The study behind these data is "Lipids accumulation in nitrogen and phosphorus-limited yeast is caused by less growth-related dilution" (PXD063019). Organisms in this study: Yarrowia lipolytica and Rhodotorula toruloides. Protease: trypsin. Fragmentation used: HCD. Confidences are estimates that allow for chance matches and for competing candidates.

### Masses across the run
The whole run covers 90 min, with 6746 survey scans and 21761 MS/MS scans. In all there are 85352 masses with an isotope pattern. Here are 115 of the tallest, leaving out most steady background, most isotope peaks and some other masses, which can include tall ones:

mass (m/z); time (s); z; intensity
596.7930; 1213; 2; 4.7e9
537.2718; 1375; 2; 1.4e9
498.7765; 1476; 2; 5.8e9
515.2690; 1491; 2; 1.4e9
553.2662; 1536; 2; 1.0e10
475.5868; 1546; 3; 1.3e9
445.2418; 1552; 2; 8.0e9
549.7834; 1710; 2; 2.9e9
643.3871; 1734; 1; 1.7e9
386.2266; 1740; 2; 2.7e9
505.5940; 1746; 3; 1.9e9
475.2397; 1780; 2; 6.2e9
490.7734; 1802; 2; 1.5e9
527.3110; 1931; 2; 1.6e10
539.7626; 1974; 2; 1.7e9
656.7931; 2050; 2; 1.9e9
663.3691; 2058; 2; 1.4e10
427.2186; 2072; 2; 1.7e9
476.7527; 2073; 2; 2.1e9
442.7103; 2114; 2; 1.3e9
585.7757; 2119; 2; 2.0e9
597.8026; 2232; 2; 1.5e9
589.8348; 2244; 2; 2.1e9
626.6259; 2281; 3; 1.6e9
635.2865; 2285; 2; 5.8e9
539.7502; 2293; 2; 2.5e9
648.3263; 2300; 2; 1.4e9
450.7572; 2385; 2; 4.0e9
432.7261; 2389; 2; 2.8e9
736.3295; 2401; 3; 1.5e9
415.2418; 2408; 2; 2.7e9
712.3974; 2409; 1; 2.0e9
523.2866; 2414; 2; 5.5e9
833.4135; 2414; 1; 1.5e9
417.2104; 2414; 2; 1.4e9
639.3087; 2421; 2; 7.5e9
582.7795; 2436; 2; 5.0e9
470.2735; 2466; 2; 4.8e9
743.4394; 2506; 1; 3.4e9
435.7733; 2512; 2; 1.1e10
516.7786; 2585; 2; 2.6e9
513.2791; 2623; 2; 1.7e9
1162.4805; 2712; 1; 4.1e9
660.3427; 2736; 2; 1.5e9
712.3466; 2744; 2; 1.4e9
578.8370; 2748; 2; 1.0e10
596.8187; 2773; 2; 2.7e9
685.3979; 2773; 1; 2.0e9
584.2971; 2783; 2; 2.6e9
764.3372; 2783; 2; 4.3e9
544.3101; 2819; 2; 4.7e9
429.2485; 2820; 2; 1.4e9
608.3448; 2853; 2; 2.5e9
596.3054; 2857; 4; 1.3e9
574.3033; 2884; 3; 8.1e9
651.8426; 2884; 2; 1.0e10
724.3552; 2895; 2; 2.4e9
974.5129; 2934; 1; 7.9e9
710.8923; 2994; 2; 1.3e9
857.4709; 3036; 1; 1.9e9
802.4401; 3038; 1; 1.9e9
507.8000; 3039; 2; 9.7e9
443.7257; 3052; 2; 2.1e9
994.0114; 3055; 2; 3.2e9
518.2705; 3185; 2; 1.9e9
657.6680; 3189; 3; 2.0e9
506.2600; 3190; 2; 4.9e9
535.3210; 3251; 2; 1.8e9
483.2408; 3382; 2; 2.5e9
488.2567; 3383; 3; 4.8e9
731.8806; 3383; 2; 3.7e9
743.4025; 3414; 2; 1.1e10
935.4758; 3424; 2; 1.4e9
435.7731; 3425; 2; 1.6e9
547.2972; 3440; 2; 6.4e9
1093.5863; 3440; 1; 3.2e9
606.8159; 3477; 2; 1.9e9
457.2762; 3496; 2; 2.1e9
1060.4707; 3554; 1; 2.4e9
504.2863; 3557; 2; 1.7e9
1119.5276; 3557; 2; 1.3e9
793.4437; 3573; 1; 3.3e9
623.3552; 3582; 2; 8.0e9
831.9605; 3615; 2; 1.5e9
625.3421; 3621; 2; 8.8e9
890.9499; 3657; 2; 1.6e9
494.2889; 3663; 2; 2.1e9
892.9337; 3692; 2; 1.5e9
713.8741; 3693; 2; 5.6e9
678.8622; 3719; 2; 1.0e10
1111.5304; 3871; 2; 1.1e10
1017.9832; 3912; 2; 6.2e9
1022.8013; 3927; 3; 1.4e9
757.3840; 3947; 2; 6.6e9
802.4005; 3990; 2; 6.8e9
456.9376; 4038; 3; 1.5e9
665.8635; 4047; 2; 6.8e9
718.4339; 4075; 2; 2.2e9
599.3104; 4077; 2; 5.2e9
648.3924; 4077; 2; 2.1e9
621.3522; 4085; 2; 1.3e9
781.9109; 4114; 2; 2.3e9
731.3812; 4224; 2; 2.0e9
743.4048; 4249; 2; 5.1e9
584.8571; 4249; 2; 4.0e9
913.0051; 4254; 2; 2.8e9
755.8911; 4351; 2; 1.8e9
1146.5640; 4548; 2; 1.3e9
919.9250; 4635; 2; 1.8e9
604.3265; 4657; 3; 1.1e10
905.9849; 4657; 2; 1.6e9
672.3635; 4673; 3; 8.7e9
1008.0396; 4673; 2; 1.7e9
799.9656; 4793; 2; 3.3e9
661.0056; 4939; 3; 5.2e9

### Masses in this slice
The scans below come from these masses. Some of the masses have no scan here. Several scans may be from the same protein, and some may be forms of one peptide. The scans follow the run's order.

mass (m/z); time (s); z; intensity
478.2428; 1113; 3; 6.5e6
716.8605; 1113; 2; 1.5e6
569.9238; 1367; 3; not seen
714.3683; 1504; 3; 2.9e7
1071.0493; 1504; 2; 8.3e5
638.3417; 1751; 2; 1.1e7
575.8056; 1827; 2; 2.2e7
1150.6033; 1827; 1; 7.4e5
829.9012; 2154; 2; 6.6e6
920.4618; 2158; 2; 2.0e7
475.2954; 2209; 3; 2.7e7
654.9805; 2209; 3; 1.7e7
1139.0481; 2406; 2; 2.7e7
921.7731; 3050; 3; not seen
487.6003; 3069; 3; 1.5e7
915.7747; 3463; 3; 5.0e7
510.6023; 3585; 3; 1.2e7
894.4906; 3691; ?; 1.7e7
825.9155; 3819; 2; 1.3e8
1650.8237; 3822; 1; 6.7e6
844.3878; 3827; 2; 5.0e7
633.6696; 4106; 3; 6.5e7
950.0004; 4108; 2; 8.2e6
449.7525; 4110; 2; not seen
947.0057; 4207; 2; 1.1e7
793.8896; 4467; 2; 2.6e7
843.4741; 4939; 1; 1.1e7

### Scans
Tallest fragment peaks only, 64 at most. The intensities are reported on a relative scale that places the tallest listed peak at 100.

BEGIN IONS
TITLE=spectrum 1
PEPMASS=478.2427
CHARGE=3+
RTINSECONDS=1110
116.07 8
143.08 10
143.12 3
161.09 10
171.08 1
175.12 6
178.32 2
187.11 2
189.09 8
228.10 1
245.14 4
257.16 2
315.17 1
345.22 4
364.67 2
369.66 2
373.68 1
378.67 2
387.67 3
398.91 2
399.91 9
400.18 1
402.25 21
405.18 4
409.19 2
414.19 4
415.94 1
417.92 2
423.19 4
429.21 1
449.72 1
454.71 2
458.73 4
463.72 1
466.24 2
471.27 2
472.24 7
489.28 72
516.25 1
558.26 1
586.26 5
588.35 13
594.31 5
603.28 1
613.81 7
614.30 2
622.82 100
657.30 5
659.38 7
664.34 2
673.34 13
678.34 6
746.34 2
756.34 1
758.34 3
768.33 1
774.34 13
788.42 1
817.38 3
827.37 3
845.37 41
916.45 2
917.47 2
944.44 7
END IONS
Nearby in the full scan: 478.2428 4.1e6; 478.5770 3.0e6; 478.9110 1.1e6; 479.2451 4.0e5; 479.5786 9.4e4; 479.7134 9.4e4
Candidate: STGNREEAVSGAVR [confident, 99%]
Protein: Ribosome biogenesis protein NOP53 (FGENESH: predicted gene_2.540, A0A0K3CAE7)
Fragment matches:
622.82	y12^2+
489.28	y5
845.37	b8
402.25	y4
673.34	y13^2+
588.35	y6
774.34	b7
161.09	a2
189.09	b2
659.38	y7
944.44	b9
613.81	y12-18^2+
472.24	precursor-18^3+
175.12	y1
594.31	y11^2+
423.19	b8^2+
414.19	b8-18^2+
245.14	y5^2+
345.22	y3
827.37	b8-18
817.38	a8
387.67	b7^2+
664.34	y13-18^2+
916.45	a9
746.34	a7
257.16	y2-17
917.47	y9
187.11	int VS
471.27	y5-18
614.30	y12-17^2+
378.67	b7-18^2+
516.25	b5
171.08	b2-18
228.10	b3-18
315.17	int AVSG
463.72	b9-18^2+
788.42	y8

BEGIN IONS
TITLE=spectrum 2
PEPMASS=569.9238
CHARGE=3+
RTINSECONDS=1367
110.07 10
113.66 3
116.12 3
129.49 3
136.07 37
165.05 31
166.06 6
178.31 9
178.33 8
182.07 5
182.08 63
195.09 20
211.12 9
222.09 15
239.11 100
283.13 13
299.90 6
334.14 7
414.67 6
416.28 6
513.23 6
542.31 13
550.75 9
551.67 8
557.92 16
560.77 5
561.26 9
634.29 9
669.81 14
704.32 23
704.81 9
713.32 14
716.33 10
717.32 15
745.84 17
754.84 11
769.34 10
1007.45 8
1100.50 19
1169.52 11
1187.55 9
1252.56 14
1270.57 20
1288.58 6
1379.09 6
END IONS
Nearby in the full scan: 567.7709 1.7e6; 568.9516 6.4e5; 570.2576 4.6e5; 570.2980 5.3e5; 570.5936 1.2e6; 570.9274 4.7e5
Candidate: THPSGTTSTHPYASTY [probable, 90%]
Protein: BY PROTMAP: gi|647399930|emb|CDR44914.1| RHTO0S10e03114g2_1 [Rhodosporidium toruloides] (FGENESH: predicted gene_6.272, A0A0K3CCK3)
Fragment matches:
239.11	b2
182.08	y1
136.07	imm. Y
704.32	b14-18^2+
669.81	b13^2+
713.32	b14^2+
283.13	y2
754.84	b15-18^2+
110.07	imm. H
769.34	b8
211.12	a2
634.29	b12^2+
1007.45	b10

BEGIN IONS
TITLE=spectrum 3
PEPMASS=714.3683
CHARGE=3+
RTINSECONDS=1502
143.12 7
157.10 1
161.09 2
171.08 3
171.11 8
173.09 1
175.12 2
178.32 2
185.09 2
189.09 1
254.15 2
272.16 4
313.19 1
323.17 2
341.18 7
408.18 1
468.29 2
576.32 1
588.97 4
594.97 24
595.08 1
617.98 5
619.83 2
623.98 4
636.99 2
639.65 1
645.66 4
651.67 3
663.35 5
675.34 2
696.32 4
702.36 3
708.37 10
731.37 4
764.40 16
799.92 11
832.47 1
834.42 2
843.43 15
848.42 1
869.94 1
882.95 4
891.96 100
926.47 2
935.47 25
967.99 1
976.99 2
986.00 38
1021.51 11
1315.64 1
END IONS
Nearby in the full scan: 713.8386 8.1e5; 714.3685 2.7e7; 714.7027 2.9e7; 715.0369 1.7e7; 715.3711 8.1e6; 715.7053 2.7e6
Candidate: VATSPSATTSSTSNPQRPPVR [confident, 99%]
Protein: Uncharacterized protein (FGENESH: predicted gene_11.81, A0A0K3CJ81)
Fragment matches:
891.96	y17^2+
986.00	y19^2+
935.47	y18^2+
764.40	y14^2+
843.43	y16^2+
1021.51	y20^2+
799.92	y15^2+
708.37	precursor-18^3+
171.11	b2
341.18	b4-18
143.12	a2
663.35	y12^2+
623.98	y18^3+
882.95	y17-18^2+
272.16	b3
171.08	int TS-18
468.29	y4
254.15	b3-18
976.99	y19-18^2+
175.12	y1
619.83	y11^2+
834.42	y16-18^2+
185.09	int SP
926.47	y18-18^2+
161.09	int TS-28
832.47	y7-17
157.10	int SP-28
576.32	y10^2+
173.09	int AT
189.09	int TS

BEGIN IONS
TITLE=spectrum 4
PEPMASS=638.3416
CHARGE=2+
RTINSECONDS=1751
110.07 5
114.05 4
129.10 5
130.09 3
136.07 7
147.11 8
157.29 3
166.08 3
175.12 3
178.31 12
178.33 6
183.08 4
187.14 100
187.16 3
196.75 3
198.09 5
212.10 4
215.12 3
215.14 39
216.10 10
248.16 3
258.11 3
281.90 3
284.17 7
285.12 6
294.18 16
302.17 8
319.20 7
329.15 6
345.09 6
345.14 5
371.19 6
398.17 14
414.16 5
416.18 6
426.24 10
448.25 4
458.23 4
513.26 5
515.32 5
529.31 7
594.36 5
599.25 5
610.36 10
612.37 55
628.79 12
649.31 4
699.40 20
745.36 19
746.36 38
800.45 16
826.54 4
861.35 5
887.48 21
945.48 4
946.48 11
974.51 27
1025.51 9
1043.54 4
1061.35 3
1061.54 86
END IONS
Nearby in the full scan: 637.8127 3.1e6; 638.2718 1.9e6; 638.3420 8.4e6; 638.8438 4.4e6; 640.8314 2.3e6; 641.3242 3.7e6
Candidate: TLSSSTSPPVATK [confident, 99%]
Protein: Exocyst complex component SEC5 (FGENESH: predicted gene_9.179, A0A0K3CJY4)
Fragment matches:
187.14	a2
1061.54	y11
612.37	y6
215.14	b2
974.51	y10
887.48	y9
699.40	y7
294.18	int PPV
800.45	y8
147.11	y1
302.17	b3
319.20	y3
371.19	b4-18
515.32	y5
129.10	y1-18
594.36	y6-18
1043.54	y11-18
458.23	b5-18
248.16	y2
130.09	y1-17

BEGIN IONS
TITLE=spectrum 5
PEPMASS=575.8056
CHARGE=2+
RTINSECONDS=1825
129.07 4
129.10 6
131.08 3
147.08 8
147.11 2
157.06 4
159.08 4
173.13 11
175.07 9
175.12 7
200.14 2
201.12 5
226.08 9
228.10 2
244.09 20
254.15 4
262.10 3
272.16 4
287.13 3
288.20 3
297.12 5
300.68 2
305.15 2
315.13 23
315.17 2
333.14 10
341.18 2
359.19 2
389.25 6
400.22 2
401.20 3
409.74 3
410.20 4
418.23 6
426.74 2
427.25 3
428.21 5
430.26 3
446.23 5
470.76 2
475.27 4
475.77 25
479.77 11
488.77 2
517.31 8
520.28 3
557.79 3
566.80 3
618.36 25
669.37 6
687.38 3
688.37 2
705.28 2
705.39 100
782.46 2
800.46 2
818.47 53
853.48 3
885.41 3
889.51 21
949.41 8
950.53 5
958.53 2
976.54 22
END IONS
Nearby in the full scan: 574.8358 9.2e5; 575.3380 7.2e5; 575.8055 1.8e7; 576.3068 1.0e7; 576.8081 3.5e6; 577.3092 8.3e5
Candidate: SSSALSTQTIR [confident, 99%]
Protein: Uncharacterized protein (FGENESH: predicted gene_11.81, A0A0K3CJ81)
Fragment matches:
705.39	y6
818.47	y7
618.36	y5
315.13	b4-18
976.54	y9
889.51	y8
244.09	b3-18
173.13	int LS-28
479.77	y9-18^2+
333.14	b4
175.07	b2
517.31	y4
147.08	a2
175.12	y1
418.23	a5
389.25	y3
446.23	b5
201.12	int LS
428.21	b5-18
254.15	int SAL-18
157.06	b2-18
159.08	int SA
272.16	int SAL
409.74	y7^2+
262.10	b3
566.80	precursor-18^2+
288.20	y2
131.08	int SA-28
687.38	y6-18
800.46	y7-18
305.15	a4
359.19	int SSAL
300.68	y5-18^2+
958.53	y9-18
688.37	y6-17
488.77	y9^2+

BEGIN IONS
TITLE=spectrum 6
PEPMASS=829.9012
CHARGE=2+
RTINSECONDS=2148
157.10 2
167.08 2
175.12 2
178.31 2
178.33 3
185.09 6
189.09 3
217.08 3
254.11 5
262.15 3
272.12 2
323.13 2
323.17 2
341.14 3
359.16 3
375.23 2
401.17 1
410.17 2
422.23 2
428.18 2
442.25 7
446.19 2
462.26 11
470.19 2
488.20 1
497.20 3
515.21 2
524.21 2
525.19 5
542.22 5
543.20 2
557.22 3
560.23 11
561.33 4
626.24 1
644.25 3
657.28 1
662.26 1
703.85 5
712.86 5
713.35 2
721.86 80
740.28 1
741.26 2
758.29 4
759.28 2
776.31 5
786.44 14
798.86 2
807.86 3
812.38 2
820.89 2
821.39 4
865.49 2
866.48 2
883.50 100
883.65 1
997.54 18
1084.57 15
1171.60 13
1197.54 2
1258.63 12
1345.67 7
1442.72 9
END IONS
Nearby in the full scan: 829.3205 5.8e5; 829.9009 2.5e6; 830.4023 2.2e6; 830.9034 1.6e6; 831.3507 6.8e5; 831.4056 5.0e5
Candidate: SEPSSSSNPPQVSLSR [confident, 99%]
Protein: Ubiquitin-like domain-containing protein (FGENESH: predicted gene_18.84, A0A0K3CS56)
Fragment matches:
883.50	y8
721.86	y14^2+
997.54	y9
1084.57	y10
786.44	y7
1171.60	y11
1258.63	y12
560.23	int PSSSSN
462.26	y4
1442.72	y14
442.25	y8^2+
1345.67	y13
185.09	int PS
776.31	b8
712.86	y14-18^2+
254.11	int PSS-18
758.29	b8-18
821.39	precursor-17^2+
561.33	y5
262.15	y2
189.09	a2
217.08	b2
557.22	b6-18
359.16	int PSSS
644.25	b7-18
157.10	int PS-28
759.28	b8-17
446.19	int PSSSS
375.23	y3
866.48	y8-17
470.19	b5-18
323.17	int PPQ
865.49	y8-18
1197.54	b12
272.12	int PSS
175.12	y1
167.08	int PS-18
713.35	y14-17^2+
662.26	b7
401.17	b4
488.20	b5

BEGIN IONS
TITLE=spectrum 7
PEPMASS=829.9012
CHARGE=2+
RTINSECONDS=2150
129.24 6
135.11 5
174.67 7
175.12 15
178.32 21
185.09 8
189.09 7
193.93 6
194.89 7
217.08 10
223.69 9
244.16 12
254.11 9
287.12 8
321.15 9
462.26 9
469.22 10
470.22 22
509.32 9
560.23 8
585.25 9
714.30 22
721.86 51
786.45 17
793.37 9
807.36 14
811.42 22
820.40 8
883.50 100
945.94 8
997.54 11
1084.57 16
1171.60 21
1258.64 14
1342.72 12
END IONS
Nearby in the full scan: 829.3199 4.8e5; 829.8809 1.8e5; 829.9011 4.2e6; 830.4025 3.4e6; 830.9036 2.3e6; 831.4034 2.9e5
The same precursor as scan 6 and at about the same time. Recurring here: scan 6's y4, y7, y8, y9, y10, y11, y12 and y14^2+.
Candidate: SEPSSSSNPPQVSLSR [confident, 99%]
Protein: Ubiquitin-like domain-containing protein (FGENESH: predicted gene_18.84, A0A0K3CS56)
Fragment matches:
883.50	y8
721.86	y14^2+
1171.60	y11
786.45	y7
1084.57	y10
175.12	y1
1258.64	y12
997.54	y9
217.08	b2
462.26	y4
560.23	int PSSSSN
185.09	int PS
189.09	a2

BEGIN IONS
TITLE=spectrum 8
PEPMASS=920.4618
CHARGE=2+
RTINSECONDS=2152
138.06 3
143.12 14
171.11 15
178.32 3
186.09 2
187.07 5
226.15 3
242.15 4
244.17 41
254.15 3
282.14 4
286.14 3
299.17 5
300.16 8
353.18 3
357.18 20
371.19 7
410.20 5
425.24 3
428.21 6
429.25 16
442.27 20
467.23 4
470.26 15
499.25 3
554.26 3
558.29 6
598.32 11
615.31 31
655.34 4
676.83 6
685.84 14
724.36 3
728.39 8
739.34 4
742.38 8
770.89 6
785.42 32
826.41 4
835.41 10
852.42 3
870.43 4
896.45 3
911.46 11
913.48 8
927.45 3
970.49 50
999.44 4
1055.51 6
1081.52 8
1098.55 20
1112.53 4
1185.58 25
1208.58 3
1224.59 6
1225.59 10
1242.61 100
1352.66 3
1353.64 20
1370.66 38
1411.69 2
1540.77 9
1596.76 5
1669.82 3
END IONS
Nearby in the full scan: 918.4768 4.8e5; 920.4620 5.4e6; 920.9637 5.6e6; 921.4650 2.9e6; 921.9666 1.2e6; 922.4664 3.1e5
Candidate: AVEGLQGSQGQGLGEGQPK [confident, 99%]
Protein: Uncharacterized protein (FGENESH: predicted gene_11.81, A0A0K3CJ81)
Fragment matches:
1242.61	y13
970.49	y10
244.17	y2
1370.66	y14
785.42	y8
615.31	y6
1185.58	y12
1353.64	y14-17
1098.55	y11
357.18	b4
442.27	a5
429.25	y4
171.11	b2
470.26	b5
143.12	a2
685.84	y14^2+
598.32	b6
911.46	precursor-18^2+
835.41	y17^2+
1225.59	y13-17
1540.77	y16
1081.52	y11-17
300.16	b3
728.39	y7
913.48	y9
742.38	b8
558.29	y5
676.83	y14-18^2+
1224.59	y13-18
428.21	int EGLQ
770.89	y16^2+
1055.51	b11
187.07	int EG
299.17	int GLQ
1596.76	b17
282.14	b3-18
242.15	int LQ
870.43	b9
655.34	b7
1112.53	b12
826.41	y17-18^2+
1669.82	y17
226.15	y2-18
724.36	b8-18
852.42	b9-18
1352.66	y14-18
896.45	y9-17
1208.58	b13-17
286.14	int VEG
927.45	b10
186.09	int QG
1411.69	b15

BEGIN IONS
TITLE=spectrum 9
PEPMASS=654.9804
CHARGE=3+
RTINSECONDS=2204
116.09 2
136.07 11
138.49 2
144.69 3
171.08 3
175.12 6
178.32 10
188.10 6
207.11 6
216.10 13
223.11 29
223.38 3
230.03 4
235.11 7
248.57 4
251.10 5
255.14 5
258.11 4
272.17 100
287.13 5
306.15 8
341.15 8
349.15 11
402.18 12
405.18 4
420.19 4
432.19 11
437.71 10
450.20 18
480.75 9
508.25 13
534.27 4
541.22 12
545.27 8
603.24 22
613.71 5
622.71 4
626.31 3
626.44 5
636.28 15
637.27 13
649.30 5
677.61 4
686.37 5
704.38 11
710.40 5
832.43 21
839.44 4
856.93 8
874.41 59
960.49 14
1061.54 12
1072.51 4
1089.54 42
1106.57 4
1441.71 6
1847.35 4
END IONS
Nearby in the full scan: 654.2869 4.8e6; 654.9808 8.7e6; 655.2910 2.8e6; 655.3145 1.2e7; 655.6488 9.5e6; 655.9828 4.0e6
Candidate: SYTRPVQQEPQDFDPR [confident, 99%]
Protein: Exocyst complex component SEC5 (FGENESH: predicted gene_9.179, A0A0K3CJY4)
Fragment matches:
272.17	y2
874.41	y7
1089.54	b9
223.11	a2
603.24	int PQDFD
832.43	b7
960.49	b8
508.25	b4
1061.54	a9
704.38	b6
136.07	imm. Y
437.71	y7^2+
480.75	b8^2+
545.27	b9^2+
341.15	int PQD
856.93	y14^2+
175.12	y1
251.10	b2
686.37	b6-18
255.14	y2-17
649.30	y5
1072.51	b9-17
534.27	y4
258.11	int QE

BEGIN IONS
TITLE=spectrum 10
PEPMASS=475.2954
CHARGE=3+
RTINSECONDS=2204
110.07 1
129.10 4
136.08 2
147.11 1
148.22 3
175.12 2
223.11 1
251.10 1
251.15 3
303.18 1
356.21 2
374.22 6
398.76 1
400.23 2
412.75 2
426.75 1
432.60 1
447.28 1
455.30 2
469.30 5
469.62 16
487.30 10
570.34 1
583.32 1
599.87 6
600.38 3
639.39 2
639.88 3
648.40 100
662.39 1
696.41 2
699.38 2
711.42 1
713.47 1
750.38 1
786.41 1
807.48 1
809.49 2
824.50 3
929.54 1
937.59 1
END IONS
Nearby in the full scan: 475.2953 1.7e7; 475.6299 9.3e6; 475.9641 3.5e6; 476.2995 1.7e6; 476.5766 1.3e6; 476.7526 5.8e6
Candidate: KPLRSELILAQR [confident, 99%]
Protein: Ribosome biogenesis protein NOP53 (FGENESH: predicted gene_2.540, A0A0K3CAE7)
Fragment matches:
648.40	y11^2+
469.62	precursor-17^3+
487.30	y4
599.87	y10^2+
374.22	y3
469.30	b8^2+
824.50	b7
600.38	y5
639.88	y11-17^2+
175.12	y1
412.75	b7^2+
639.39	y11-18^2+
696.41	int PLRSEL
356.21	b6^2+
937.59	b8
929.54	y8
713.47	y6
583.32	int PLRSE
807.48	b7-17
711.42	b6
303.18	y2
432.60	y11^3+

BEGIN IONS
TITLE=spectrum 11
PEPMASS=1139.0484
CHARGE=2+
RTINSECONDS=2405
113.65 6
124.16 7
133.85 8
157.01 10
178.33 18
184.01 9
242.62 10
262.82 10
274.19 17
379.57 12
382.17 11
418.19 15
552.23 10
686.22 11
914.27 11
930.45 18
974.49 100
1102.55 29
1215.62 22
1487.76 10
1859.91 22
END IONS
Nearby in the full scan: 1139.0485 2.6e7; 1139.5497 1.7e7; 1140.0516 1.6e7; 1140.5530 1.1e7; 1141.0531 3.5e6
Candidate: not identified

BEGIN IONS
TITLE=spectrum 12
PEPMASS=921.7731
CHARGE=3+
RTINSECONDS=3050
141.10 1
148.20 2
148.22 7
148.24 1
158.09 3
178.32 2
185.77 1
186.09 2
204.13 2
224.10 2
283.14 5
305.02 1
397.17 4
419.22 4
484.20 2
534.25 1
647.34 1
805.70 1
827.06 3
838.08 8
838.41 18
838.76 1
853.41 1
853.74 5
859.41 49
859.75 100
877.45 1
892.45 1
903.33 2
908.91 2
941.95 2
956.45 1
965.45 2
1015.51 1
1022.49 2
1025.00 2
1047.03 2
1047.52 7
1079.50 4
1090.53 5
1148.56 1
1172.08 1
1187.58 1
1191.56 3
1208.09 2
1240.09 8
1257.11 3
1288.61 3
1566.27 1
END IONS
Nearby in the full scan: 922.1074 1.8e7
Candidate: NAPPSDSPLYRPPSSM[+15.9949]GGSSILDSQGK via the M+2 peak [probable, 85%]
Protein: a variant or close relative of BY PROTMAP: gi|647399930|emb|CDR44914.1| RHTO0S10e03114g2_1 [Rhodosporidium toruloides] (FGENESH: predicted gene_6.272, A0A0K3CCK3)
Fragment matches:
859.75	y25^3+ isotope
859.41	y25^3+
1240.09	y24^2+
1047.52	y20^2+ isotope
1090.53	y21^2+
283.14	b3
419.22	y4
158.09	a2
1288.61	y25^2+
1191.56	y23^2+
827.06	y24^3+
1047.03	y20^2+
204.13	y2
1208.09	y24-64^2+
941.95	y18^2+
186.09	b2
647.34	y6
534.25	y5

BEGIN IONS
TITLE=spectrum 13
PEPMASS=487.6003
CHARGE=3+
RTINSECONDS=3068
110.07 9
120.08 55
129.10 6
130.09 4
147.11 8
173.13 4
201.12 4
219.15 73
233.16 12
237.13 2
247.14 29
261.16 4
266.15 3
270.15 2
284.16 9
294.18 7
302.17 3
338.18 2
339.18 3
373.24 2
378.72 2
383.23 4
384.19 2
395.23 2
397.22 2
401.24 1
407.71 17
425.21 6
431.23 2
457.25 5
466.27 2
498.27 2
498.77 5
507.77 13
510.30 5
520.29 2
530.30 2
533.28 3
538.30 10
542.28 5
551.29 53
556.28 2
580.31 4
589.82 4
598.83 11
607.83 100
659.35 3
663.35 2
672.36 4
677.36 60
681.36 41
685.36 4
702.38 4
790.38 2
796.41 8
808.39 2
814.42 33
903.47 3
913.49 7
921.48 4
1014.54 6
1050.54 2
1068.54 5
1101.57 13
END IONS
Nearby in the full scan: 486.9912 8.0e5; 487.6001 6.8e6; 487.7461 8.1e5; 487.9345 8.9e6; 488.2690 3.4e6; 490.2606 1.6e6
Candidate: VFLSTVHPNATFK [confident, 99%]
Protein: Exocyst complex component SEC5 (FGENESH: predicted gene_9.179, A0A0K3CJY4)
Fragment matches:
607.83	y11^2+
219.15	a2
677.36	y6
120.08	imm. F
551.29	y10^2+
681.36	y12^2+
814.42	y7
247.14	b2
407.71	y7^2+
1101.57	y10
507.77	y9^2+
233.16	int FL-28
598.83	y11-18^2+
110.07	imm. H
284.16	int LST-18
147.11	y1
796.41	y7-18
913.49	y8
294.18	y2
1014.54	y9
129.10	y1-18
425.21	int STVH
457.25	y8^2+
542.28	y10-18^2+
498.77	y9-18^2+
580.31	y5
261.16	int FL
130.09	y1-17
201.12	int LS
672.36	y12-18^2+
173.13	int LS-28
659.35	y6-18
339.18	y6^2+
302.17	int LST
395.23	y3
237.13	int VH
338.18	int TVH
466.27	y4
498.27	b9^2+
530.30	b5-18
384.19	int PNAT
401.24	int LSTV

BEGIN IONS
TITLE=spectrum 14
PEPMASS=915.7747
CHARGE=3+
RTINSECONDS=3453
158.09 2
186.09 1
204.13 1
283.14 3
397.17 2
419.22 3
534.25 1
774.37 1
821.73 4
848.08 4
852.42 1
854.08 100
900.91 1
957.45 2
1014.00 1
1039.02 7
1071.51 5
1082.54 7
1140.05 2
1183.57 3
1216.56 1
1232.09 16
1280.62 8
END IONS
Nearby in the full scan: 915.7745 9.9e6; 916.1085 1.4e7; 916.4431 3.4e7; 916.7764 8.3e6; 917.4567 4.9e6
Candidate: NAPPSDSPLYRPPSSMGGSSILDSQGK [probable, 90%]
Protein: a variant or close relative of BY PROTMAP: gi|647399930|emb|CDR44914.1| RHTO0S10e03114g2_1 [Rhodosporidium toruloides] (FGENESH: predicted gene_6.272, A0A0K3CCK3)
Fragment matches:
854.08	y25^3+
1232.09	y24^2+
1280.62	y25^2+
1082.54	y21^2+
1039.02	y20^2+
821.73	y24^3+
1183.57	y23^2+
419.22	y4
283.14	b3
397.17	int PPSD
1140.05	y22^2+
158.09	a2
204.13	y2
186.09	b2
852.42	y17^2+
774.37	y16^2+
534.25	y5

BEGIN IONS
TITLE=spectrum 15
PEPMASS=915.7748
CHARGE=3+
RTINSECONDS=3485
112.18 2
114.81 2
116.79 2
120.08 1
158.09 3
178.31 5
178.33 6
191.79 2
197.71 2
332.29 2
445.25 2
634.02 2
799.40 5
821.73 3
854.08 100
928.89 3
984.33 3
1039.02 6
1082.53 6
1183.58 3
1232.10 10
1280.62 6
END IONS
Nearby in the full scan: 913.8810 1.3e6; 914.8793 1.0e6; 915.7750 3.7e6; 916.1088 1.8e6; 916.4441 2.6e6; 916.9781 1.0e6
Same precursor as scan 14. The peaks in common include that scan's y20^2+, y21^2+, y23^2+, y24^2+, y24^3+, y25^2+ and y25^3+.
Candidate: NAPPSDSPLYRPPSSMGGSSILDSQGK [possible, 60%]
Protein: a variant or close relative of BY PROTMAP: gi|647399930|emb|CDR44914.1| RHTO0S10e03114g2_1 [Rhodosporidium toruloides] (FGENESH: predicted gene_6.272, A0A0K3CCK3), if the peptide is right
Fragment matches:
854.08	y25^3+
1232.10	y24^2+
1280.62	y25^2+
1082.53	y21^2+
1039.02	y20^2+
821.73	y24^3+
1183.58	y23^2+
158.09	a2

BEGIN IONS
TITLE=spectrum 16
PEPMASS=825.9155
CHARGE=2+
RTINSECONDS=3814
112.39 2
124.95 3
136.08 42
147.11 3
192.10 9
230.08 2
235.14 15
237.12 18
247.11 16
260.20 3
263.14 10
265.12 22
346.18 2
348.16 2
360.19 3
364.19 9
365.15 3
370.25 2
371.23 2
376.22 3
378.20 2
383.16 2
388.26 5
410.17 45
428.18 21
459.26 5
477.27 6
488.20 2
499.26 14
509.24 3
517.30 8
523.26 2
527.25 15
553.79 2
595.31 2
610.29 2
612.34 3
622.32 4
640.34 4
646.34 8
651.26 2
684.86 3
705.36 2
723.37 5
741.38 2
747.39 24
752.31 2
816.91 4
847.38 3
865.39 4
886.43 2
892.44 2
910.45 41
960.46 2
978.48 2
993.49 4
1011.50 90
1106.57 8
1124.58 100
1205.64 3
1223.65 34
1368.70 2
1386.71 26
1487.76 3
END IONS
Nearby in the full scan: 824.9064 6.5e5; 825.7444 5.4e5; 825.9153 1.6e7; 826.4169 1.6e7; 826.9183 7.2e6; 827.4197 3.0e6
Candidate: YTYVLTYTEEQLK [confident, 99%]
Protein: Zinc-binding oxidoreductase (Rt10032_c05g2342, A0A511KEC5)
Fragment matches:
1124.58	y9
1011.50	y8
410.17	b3-18
136.08	imm. Y
910.45	y7
1223.65	y10
1386.71	y11
747.39	y6
265.12	b2
428.18	b3
237.12	a2
247.11	b2-18
527.25	b4
235.14	int YV-28
499.26	a4
263.14	int YV
364.19	int TYV
646.34	y5
517.30	y4
1106.57	y9-18
477.27	int TYVL
388.26	y3
723.37	b6-18
993.49	y8-18
816.91	precursor-18^2+
622.32	b5-18
640.34	b5
1487.76	y12
612.34	a5
360.19	int LTY-18
147.11	y1
1205.64	y10-18
376.22	int YVL
509.24	b4-18
260.20	y2
684.86	y11-18^2+
371.23	y3-17
378.20	int LTY
886.43	b7-18
741.38	b6
346.18	int TYV-18
370.25	y3-18
553.79	y9-18^2+
1368.70	y11-18
892.44	y7-18
488.20	int TEEQ

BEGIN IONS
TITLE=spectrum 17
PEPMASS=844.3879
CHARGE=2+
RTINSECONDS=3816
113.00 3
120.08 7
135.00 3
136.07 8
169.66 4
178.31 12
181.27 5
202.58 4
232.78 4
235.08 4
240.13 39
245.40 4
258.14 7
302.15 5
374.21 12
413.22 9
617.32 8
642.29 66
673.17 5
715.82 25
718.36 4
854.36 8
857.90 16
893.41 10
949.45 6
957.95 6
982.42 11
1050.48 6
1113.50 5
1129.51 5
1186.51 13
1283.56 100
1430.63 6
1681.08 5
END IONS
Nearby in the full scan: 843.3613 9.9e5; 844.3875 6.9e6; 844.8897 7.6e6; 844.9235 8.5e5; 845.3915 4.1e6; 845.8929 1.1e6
Candidate: GTVFPGFQYDSDAGAR [probable, 90%]
Protein: BY PROTMAP: gi|472583398|gb|EMS21041.1| biotin-[acetyl-CoA-carboxylase] ligase [Rhodosporidium toruloides NP11] gi|647401696|emb|CDR48051.1| RHTO0S16e00188g1_1 [Rhodosporidium toruloides] (FGENESH: predicted gene_9.114, A0A0K3CJR9)
Fragment matches:
1283.56	y12
642.29	y12^2+
240.13	b3-18
715.82	y13^2+
1186.51	y11
374.21	y4
982.42	y9
136.07	imm. Y
854.36	y8
258.14	b3
120.08	imm. F
1430.63	y13

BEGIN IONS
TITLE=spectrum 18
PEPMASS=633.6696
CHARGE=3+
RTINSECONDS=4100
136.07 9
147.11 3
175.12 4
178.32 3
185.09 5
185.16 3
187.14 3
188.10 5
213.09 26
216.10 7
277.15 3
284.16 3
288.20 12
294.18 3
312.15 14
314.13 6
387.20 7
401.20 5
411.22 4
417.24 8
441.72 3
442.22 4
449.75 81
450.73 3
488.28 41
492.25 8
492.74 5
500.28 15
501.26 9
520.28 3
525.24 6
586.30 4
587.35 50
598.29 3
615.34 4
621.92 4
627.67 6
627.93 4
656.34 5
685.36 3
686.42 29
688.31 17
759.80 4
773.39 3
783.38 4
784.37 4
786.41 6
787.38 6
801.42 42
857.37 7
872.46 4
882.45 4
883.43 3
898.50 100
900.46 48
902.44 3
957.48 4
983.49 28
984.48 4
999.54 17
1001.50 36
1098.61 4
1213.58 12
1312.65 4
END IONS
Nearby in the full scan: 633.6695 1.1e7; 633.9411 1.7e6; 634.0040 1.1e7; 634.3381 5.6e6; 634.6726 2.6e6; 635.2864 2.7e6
Candidate: NTATHYLVTPDVVAELR [confident, 99%]
Protein: 20S-pre-rRNA D-site endonuclease NOB1 (Rt10032_c18g6001, A0A511KR38)
Fragment matches:
898.50	y8
449.75	y8^2+
587.35	y5
900.46	b8
488.28	y4
1001.50	b9
686.42	y6
983.49	b9-18
213.09	int PD
688.31	b6
999.54	y9
500.28	y9^2+
312.15	int PDV
288.20	y2
1213.58	b11
136.07	imm. Y
501.26	b9^2+
492.25	b9-18^2+
417.24	y3
216.10	b2
314.13	int TPD
627.67	precursor-18^3+
525.24	b5
401.20	b7^2+
492.74	b9-17^2+
188.10	a2
185.09	int PD-28
1098.61	y10
1312.65	b12
783.38	b7-18
442.22	b8-17^2+
175.12	y1
784.37	b7-17
872.46	a8
411.22	int PDVV
984.48	b9-17
882.45	b8-18
441.72	b8-18^2+
883.43	b8-17
450.73	b8^2+
598.29	b11-18^2+
277.15	int YL
294.18	y5^2+

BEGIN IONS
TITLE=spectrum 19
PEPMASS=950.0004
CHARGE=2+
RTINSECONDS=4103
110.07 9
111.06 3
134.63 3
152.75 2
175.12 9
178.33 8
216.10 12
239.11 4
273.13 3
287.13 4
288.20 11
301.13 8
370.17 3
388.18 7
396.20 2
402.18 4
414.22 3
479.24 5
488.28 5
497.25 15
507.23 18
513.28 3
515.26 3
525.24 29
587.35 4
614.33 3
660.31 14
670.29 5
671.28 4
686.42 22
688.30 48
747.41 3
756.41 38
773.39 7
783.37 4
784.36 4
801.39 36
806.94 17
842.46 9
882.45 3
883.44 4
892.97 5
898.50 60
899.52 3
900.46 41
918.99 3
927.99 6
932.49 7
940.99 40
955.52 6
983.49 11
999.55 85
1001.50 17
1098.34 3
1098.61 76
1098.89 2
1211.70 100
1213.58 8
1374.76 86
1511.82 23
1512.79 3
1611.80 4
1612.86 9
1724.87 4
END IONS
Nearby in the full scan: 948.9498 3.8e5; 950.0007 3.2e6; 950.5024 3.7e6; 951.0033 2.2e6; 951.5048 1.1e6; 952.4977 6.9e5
The same neutral mass as scan 18, in a different charge state and at about the same time. Recurring here: scan 18's y1, y2, y4, y5, y6, y8, y9 and y10.
Candidate: NTATHYLVTPDVVAELR [confident, 99%]
Protein: 20S-pre-rRNA D-site endonuclease NOB1 (Rt10032_c18g6001, A0A511KR38)
Fragment matches:
1211.70	y11
1374.76	y12
999.55	y9
1098.61	y10
898.50	y8
688.30	b6
900.46	b8
940.99	precursor-18^2+
756.41	y13^2+
801.39	b7
525.24	b5
1511.82	y13
686.42	y6
507.23	b5-18
806.94	y14^2+
1001.50	b9
497.25	a5
660.31	a6
216.10	b2
983.49	b9-18
288.20	y2
110.07	imm. H
842.46	y15^2+
175.12	y1
1612.86	y14
301.13	int HY
1213.58	b11
773.39	a7
388.18	b4
488.28	y4
892.97	y16^2+
670.29	b6-18
784.36	b7-17
287.13	b3
883.44	b8-17
402.18	int THY
783.37	b7-18
239.11	int TH
1611.80	b15
587.35	y5
671.28	b6-17
1724.87	b16
370.17	b4-18
515.26	int THYL
273.13	int HY-28
414.22	int HYL
513.28	int HYLV
747.41	y13-18^2+
882.45	b8-18

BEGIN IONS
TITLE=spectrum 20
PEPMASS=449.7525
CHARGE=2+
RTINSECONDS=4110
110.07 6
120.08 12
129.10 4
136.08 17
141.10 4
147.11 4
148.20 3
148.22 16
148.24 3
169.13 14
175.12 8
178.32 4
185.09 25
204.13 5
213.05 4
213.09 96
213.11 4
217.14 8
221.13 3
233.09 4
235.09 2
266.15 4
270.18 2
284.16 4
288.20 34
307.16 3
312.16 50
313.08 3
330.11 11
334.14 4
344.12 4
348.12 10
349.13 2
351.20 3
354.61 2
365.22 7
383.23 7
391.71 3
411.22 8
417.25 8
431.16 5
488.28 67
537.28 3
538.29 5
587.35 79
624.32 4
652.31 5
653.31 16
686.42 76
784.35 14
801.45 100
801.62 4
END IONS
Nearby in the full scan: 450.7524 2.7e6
Against scan 19, the neutral mass is about 1000.50 Da lighter. The peaks in common include that scan's y1, y2, y4, y5 and y6. Moved by the same mass: scan 19's b11 to 213.09 (b2 here).
Candidate: PDVVAELR [confident, 99%]
Protein: 20S-pre-rRNA D-site endonuclease NOB1 (Rt10032_c18g6001, A0A511KR38)
Fragment matches:
801.45	y7
213.09	b2
587.35	y5
686.42	y6
488.28	y4
312.16	b3
288.20	y2
185.09	a2
175.12	y1
417.25	y3
411.22	b4
383.23	a4
284.16	a3
270.18	int VVA

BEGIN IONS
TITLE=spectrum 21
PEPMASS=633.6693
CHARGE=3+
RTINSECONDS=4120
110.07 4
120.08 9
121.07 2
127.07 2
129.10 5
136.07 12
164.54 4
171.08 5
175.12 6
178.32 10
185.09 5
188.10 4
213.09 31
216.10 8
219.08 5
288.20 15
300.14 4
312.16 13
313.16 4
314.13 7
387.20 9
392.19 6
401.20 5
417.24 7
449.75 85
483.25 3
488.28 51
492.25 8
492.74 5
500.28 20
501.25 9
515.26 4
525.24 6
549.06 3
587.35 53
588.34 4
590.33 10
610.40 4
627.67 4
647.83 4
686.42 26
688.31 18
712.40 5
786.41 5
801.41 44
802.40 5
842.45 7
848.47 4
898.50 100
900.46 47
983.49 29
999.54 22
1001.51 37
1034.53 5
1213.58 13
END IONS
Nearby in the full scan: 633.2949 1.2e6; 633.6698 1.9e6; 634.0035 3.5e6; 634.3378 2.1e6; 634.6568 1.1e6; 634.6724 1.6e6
Same neutral mass as scan 19, in a different charge state and at about the same time. Recurring here: scan 19's y1, y2, y4, y5, y6, y8, y9 and y15^2+.
Candidate: NTATHYLVTPDVVAELR [confident, 99%]
Protein: 20S-pre-rRNA D-site endonuclease NOB1 (Rt10032_c18g6001, A0A511KR38)
Fragment matches:
898.50	y8
449.75	y8^2+
587.35	y5
488.28	y4
900.46	b8
1001.51	b9
213.09	int PD
983.49	b9-18
686.42	y6
999.54	y9
500.28	y9^2+
688.31	b6
288.20	y2
1213.58	b11
312.16	int PDV
136.07	imm. Y
501.25	b9^2+
216.10	b2
492.25	b9-18^2+
417.24	y3
842.45	y15^2+
314.13	int TPD
175.12	y1
525.24	b5
392.19	b7-18^2+
492.74	b9-17^2+
185.09	int PD-28
401.20	b7^2+
627.67	precursor-18^3+
647.83	b12-18^2+
110.07	imm. H
188.10	a2
515.26	int THYL

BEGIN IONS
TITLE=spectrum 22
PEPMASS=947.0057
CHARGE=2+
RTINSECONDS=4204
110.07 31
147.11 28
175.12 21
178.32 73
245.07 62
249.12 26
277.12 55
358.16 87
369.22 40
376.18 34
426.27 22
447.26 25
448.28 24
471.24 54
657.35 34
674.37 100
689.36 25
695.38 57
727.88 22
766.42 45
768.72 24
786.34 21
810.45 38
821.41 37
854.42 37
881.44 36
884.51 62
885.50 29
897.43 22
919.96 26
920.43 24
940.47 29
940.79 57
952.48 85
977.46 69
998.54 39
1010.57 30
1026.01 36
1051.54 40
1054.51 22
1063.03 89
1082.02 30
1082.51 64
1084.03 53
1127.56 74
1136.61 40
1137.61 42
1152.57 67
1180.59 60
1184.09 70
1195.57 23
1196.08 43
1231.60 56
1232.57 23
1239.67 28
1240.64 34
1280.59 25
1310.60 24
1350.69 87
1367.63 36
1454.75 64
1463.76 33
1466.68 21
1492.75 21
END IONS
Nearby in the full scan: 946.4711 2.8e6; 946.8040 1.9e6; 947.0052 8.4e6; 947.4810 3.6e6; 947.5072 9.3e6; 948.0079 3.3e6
Candidate: ASLSALGLEVADAPQTPPR [confident, 99%]
Protein: BY PROTMAP: gi|472583398|gb|EMS21041.1| biotin-[acetyl-CoA-carboxylase] ligase [Rhodosporidium toruloides NP11] gi|647401696|emb|CDR48051.1| RHTO0S16e00188g1_1 [Rhodosporidium toruloides] (FGENESH: predicted gene_9.114, A0A0K3CJR9)
Fragment matches:
1350.69	y13
952.48	y9
1180.59	y11
695.38	y6
766.42	y7
1051.54	y10
369.22	y3
881.44	y8
1463.76	y14
175.12	y1
Likely also present: FEVASHDFGGIAIDNHQNPLPESTLK (3+, m/z 946.13): y1 147.11, b2 277.12, b3 376.18, y6 674.37, y8 884.51, y9 998.54

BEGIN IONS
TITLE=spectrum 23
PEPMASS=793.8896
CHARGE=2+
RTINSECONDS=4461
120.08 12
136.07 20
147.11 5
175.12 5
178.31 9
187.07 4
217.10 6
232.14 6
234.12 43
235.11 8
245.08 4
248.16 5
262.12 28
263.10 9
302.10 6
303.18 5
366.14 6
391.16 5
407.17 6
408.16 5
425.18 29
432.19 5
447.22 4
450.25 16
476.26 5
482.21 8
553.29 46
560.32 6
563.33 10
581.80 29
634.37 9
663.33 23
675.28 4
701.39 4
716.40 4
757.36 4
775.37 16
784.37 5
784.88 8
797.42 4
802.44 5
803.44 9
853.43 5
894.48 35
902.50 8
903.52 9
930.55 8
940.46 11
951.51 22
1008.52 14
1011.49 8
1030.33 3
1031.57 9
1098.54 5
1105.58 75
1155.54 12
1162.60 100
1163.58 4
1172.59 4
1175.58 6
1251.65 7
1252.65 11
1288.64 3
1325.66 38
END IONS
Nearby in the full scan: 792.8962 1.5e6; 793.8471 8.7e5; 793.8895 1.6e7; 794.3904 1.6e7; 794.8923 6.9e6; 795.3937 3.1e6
Candidate: NFYGPGGPYAIFAGR [confident, 99%]
Protein: Cytochrome b5 heme-binding domain-containing protein (AAT19DRAFT_12020, A0A2T0AF35)
Fragment matches:
1162.60	y12
1105.58	y11
553.29	y11^2+
234.12	a2
1325.66	y13
894.48	y8
425.18	b3
581.80	y12^2+
262.12	b2
663.33	y13^2+
951.51	y9
136.07	imm. Y
450.25	y4
1008.52	y10
120.08	imm. F
563.33	y5
634.37	y6
235.11	int YA
784.88	precursor-18^2+
482.21	b4
232.14	y2
407.17	b3-18
303.18	y3
408.16	b3-17
175.12	y1

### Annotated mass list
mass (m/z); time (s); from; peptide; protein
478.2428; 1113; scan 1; STGNREEAVSGAVR; Ribosome biogenesis protein NOP53 (A0A0K3CAE7)
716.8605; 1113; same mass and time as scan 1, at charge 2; STGNREEAVSGAVR; Ribosome biogenesis protein NOP53 (A0A0K3CAE7)
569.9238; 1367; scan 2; THPSGTTSTHPYASTY; BY PROTMAP: gi|647399930|emb|CDR44914.1| RHTO0S10e03114g2_1 [Rhodosporidium toruloides] (A0A0K3CCK3)
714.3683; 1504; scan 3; VATSPSATTSSTSNPQRPPVR; Uncharacterized protein (A0A0K3CJ81)
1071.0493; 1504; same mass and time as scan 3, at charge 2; VATSPSATTSSTSNPQRPPVR; Uncharacterized protein (A0A0K3CJ81)
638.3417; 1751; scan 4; TLSSSTSPPVATK; Exocyst complex component SEC5 (A0A0K3CJY4)
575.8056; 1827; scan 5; SSSALSTQTIR; Uncharacterized protein (A0A0K3CJ81)
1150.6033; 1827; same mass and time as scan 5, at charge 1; SSSALSTQTIR; Uncharacterized protein (A0A0K3CJ81)
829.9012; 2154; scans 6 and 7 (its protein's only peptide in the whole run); SEPSSSSNPPQVSLSR; Ubiquitin-like domain-containing protein (A0A0K3CS56) (rests on one peptide)
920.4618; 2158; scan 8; AVEGLQGSQGQGLGEGQPK; Uncharacterized protein (A0A0K3CJ81)
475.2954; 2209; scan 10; KPLRSELILAQR; Ribosome biogenesis protein NOP53 (A0A0K3CAE7)
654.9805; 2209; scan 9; SYTRPVQQEPQDFDPR; Exocyst complex component SEC5 (A0A0K3CJY4)
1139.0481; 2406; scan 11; not assigned; -
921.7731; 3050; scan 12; NAPPSDSPLYRPPSSM[+15.9949]GGSSILDSQGK via the M+2 peak; a variant or close relative of BY PROTMAP: gi|647399930|emb|CDR44914.1| RHTO0S10e03114g2_1 [Rhodosporidium toruloides] (A0A0K3CCK3)
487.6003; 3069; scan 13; VFLSTVHPNATFK; Exocyst complex component SEC5 (A0A0K3CJY4)
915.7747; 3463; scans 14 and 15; NAPPSDSPLYRPPSSMGGSSILDSQGK; a variant or close relative of BY PROTMAP: gi|647399930|emb|CDR44914.1| RHTO0S10e03114g2_1 [Rhodosporidium toruloides] (A0A0K3CCK3)
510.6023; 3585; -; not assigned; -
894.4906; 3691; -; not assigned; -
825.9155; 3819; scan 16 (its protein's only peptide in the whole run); YTYVLTYTEEQLK; Zinc-binding oxidoreductase (A0A511KEC5) (rests on one peptide)
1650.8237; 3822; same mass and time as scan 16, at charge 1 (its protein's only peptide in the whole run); YTYVLTYTEEQLK; Zinc-binding oxidoreductase (A0A511KEC5) (rests on one peptide)
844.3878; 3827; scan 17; GTVFPGFQYDSDAGAR; BY PROTMAP: gi|472583398|gb|EMS21041.1| biotin-[acetyl-CoA-carboxylase] ligase [Rhodosporidium toruloides NP11] gi|647401696|emb|CDR48051.1| RHTO0S16e00188g1_1 [Rhodosporidium toruloides] (A0A0K3CJR9)
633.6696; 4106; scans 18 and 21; NTATHYLVTPDVVAELR; 20S-pre-rRNA D-site endonuclease NOB1 (A0A511KR38)
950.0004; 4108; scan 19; NTATHYLVTPDVVAELR; 20S-pre-rRNA D-site endonuclease NOB1 (A0A511KR38)
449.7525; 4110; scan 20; PDVVAELR; 20S-pre-rRNA D-site endonuclease NOB1 (A0A511KR38)
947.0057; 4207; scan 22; ASLSALGLEVADAPQTPPR; BY PROTMAP: gi|472583398|gb|EMS21041.1| biotin-[acetyl-CoA-carboxylase] ligase [Rhodosporidium toruloides NP11] gi|647401696|emb|CDR48051.1| RHTO0S16e00188g1_1 [Rhodosporidium toruloides] (A0A0K3CJR9)
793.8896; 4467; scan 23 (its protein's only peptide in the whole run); NFYGPGGPYAIFAGR; Cytochrome b5 heme-binding domain-containing protein (A0A2T0AF35) (rests on one peptide)
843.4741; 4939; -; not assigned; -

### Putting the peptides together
- Scans 1 and 10: 2 peptides of Ribosome biogenesis protein NOP53 (FGENESH: predicted gene_2.540, A0A0K3CAE7). These scans cover residues 62-73 and 127-140 of its 436 residues.
- Scans 2, 12 and 14: 2 peptides of BY PROTMAP: gi|647399930|emb|CDR44914.1| RHTO0S10e03114g2_1 [Rhodosporidium toruloides] (FGENESH: predicted gene_6.272, A0A0K3CCK3) or of its close relatives. Scan 15 may belong here too.
- Scans 3, 5 and 8: 3 peptides of Uncharacterized protein (FGENESH: predicted gene_11.81, A0A0K3CJ81). These scans cover residues 2-22, 25-35 and 978-996 of its 1005 residues.
- Scans 4, 9 and 13: 3 peptides of Exocyst complex component SEC5 (FGENESH: predicted gene_9.179, A0A0K3CJY4). These scans cover residues 5-20, 178-190 and 542-554 of its 1025 residues.
- Scans 17 and 22: 2 peptides of BY PROTMAP: gi|472583398|gb|EMS21041.1| biotin-[acetyl-CoA-carboxylase] ligase [Rhodosporidium toruloides NP11] gi|647401696|emb|CDR48051.1| RHTO0S16e00188g1_1 [Rhodosporidium toruloides] (FGENESH: predicted gene_9.114, A0A0K3CJR9). These scans cover residues 127-142 and 250-268 of its 667 residues.
- Scans 18, 19, 20 and 21: 2 peptides of 20S-pre-rRNA D-site endonuclease NOB1 (Rt10032_c18g6001, A0A511KR38). These scans cover residues 36-52 of its 526 residues.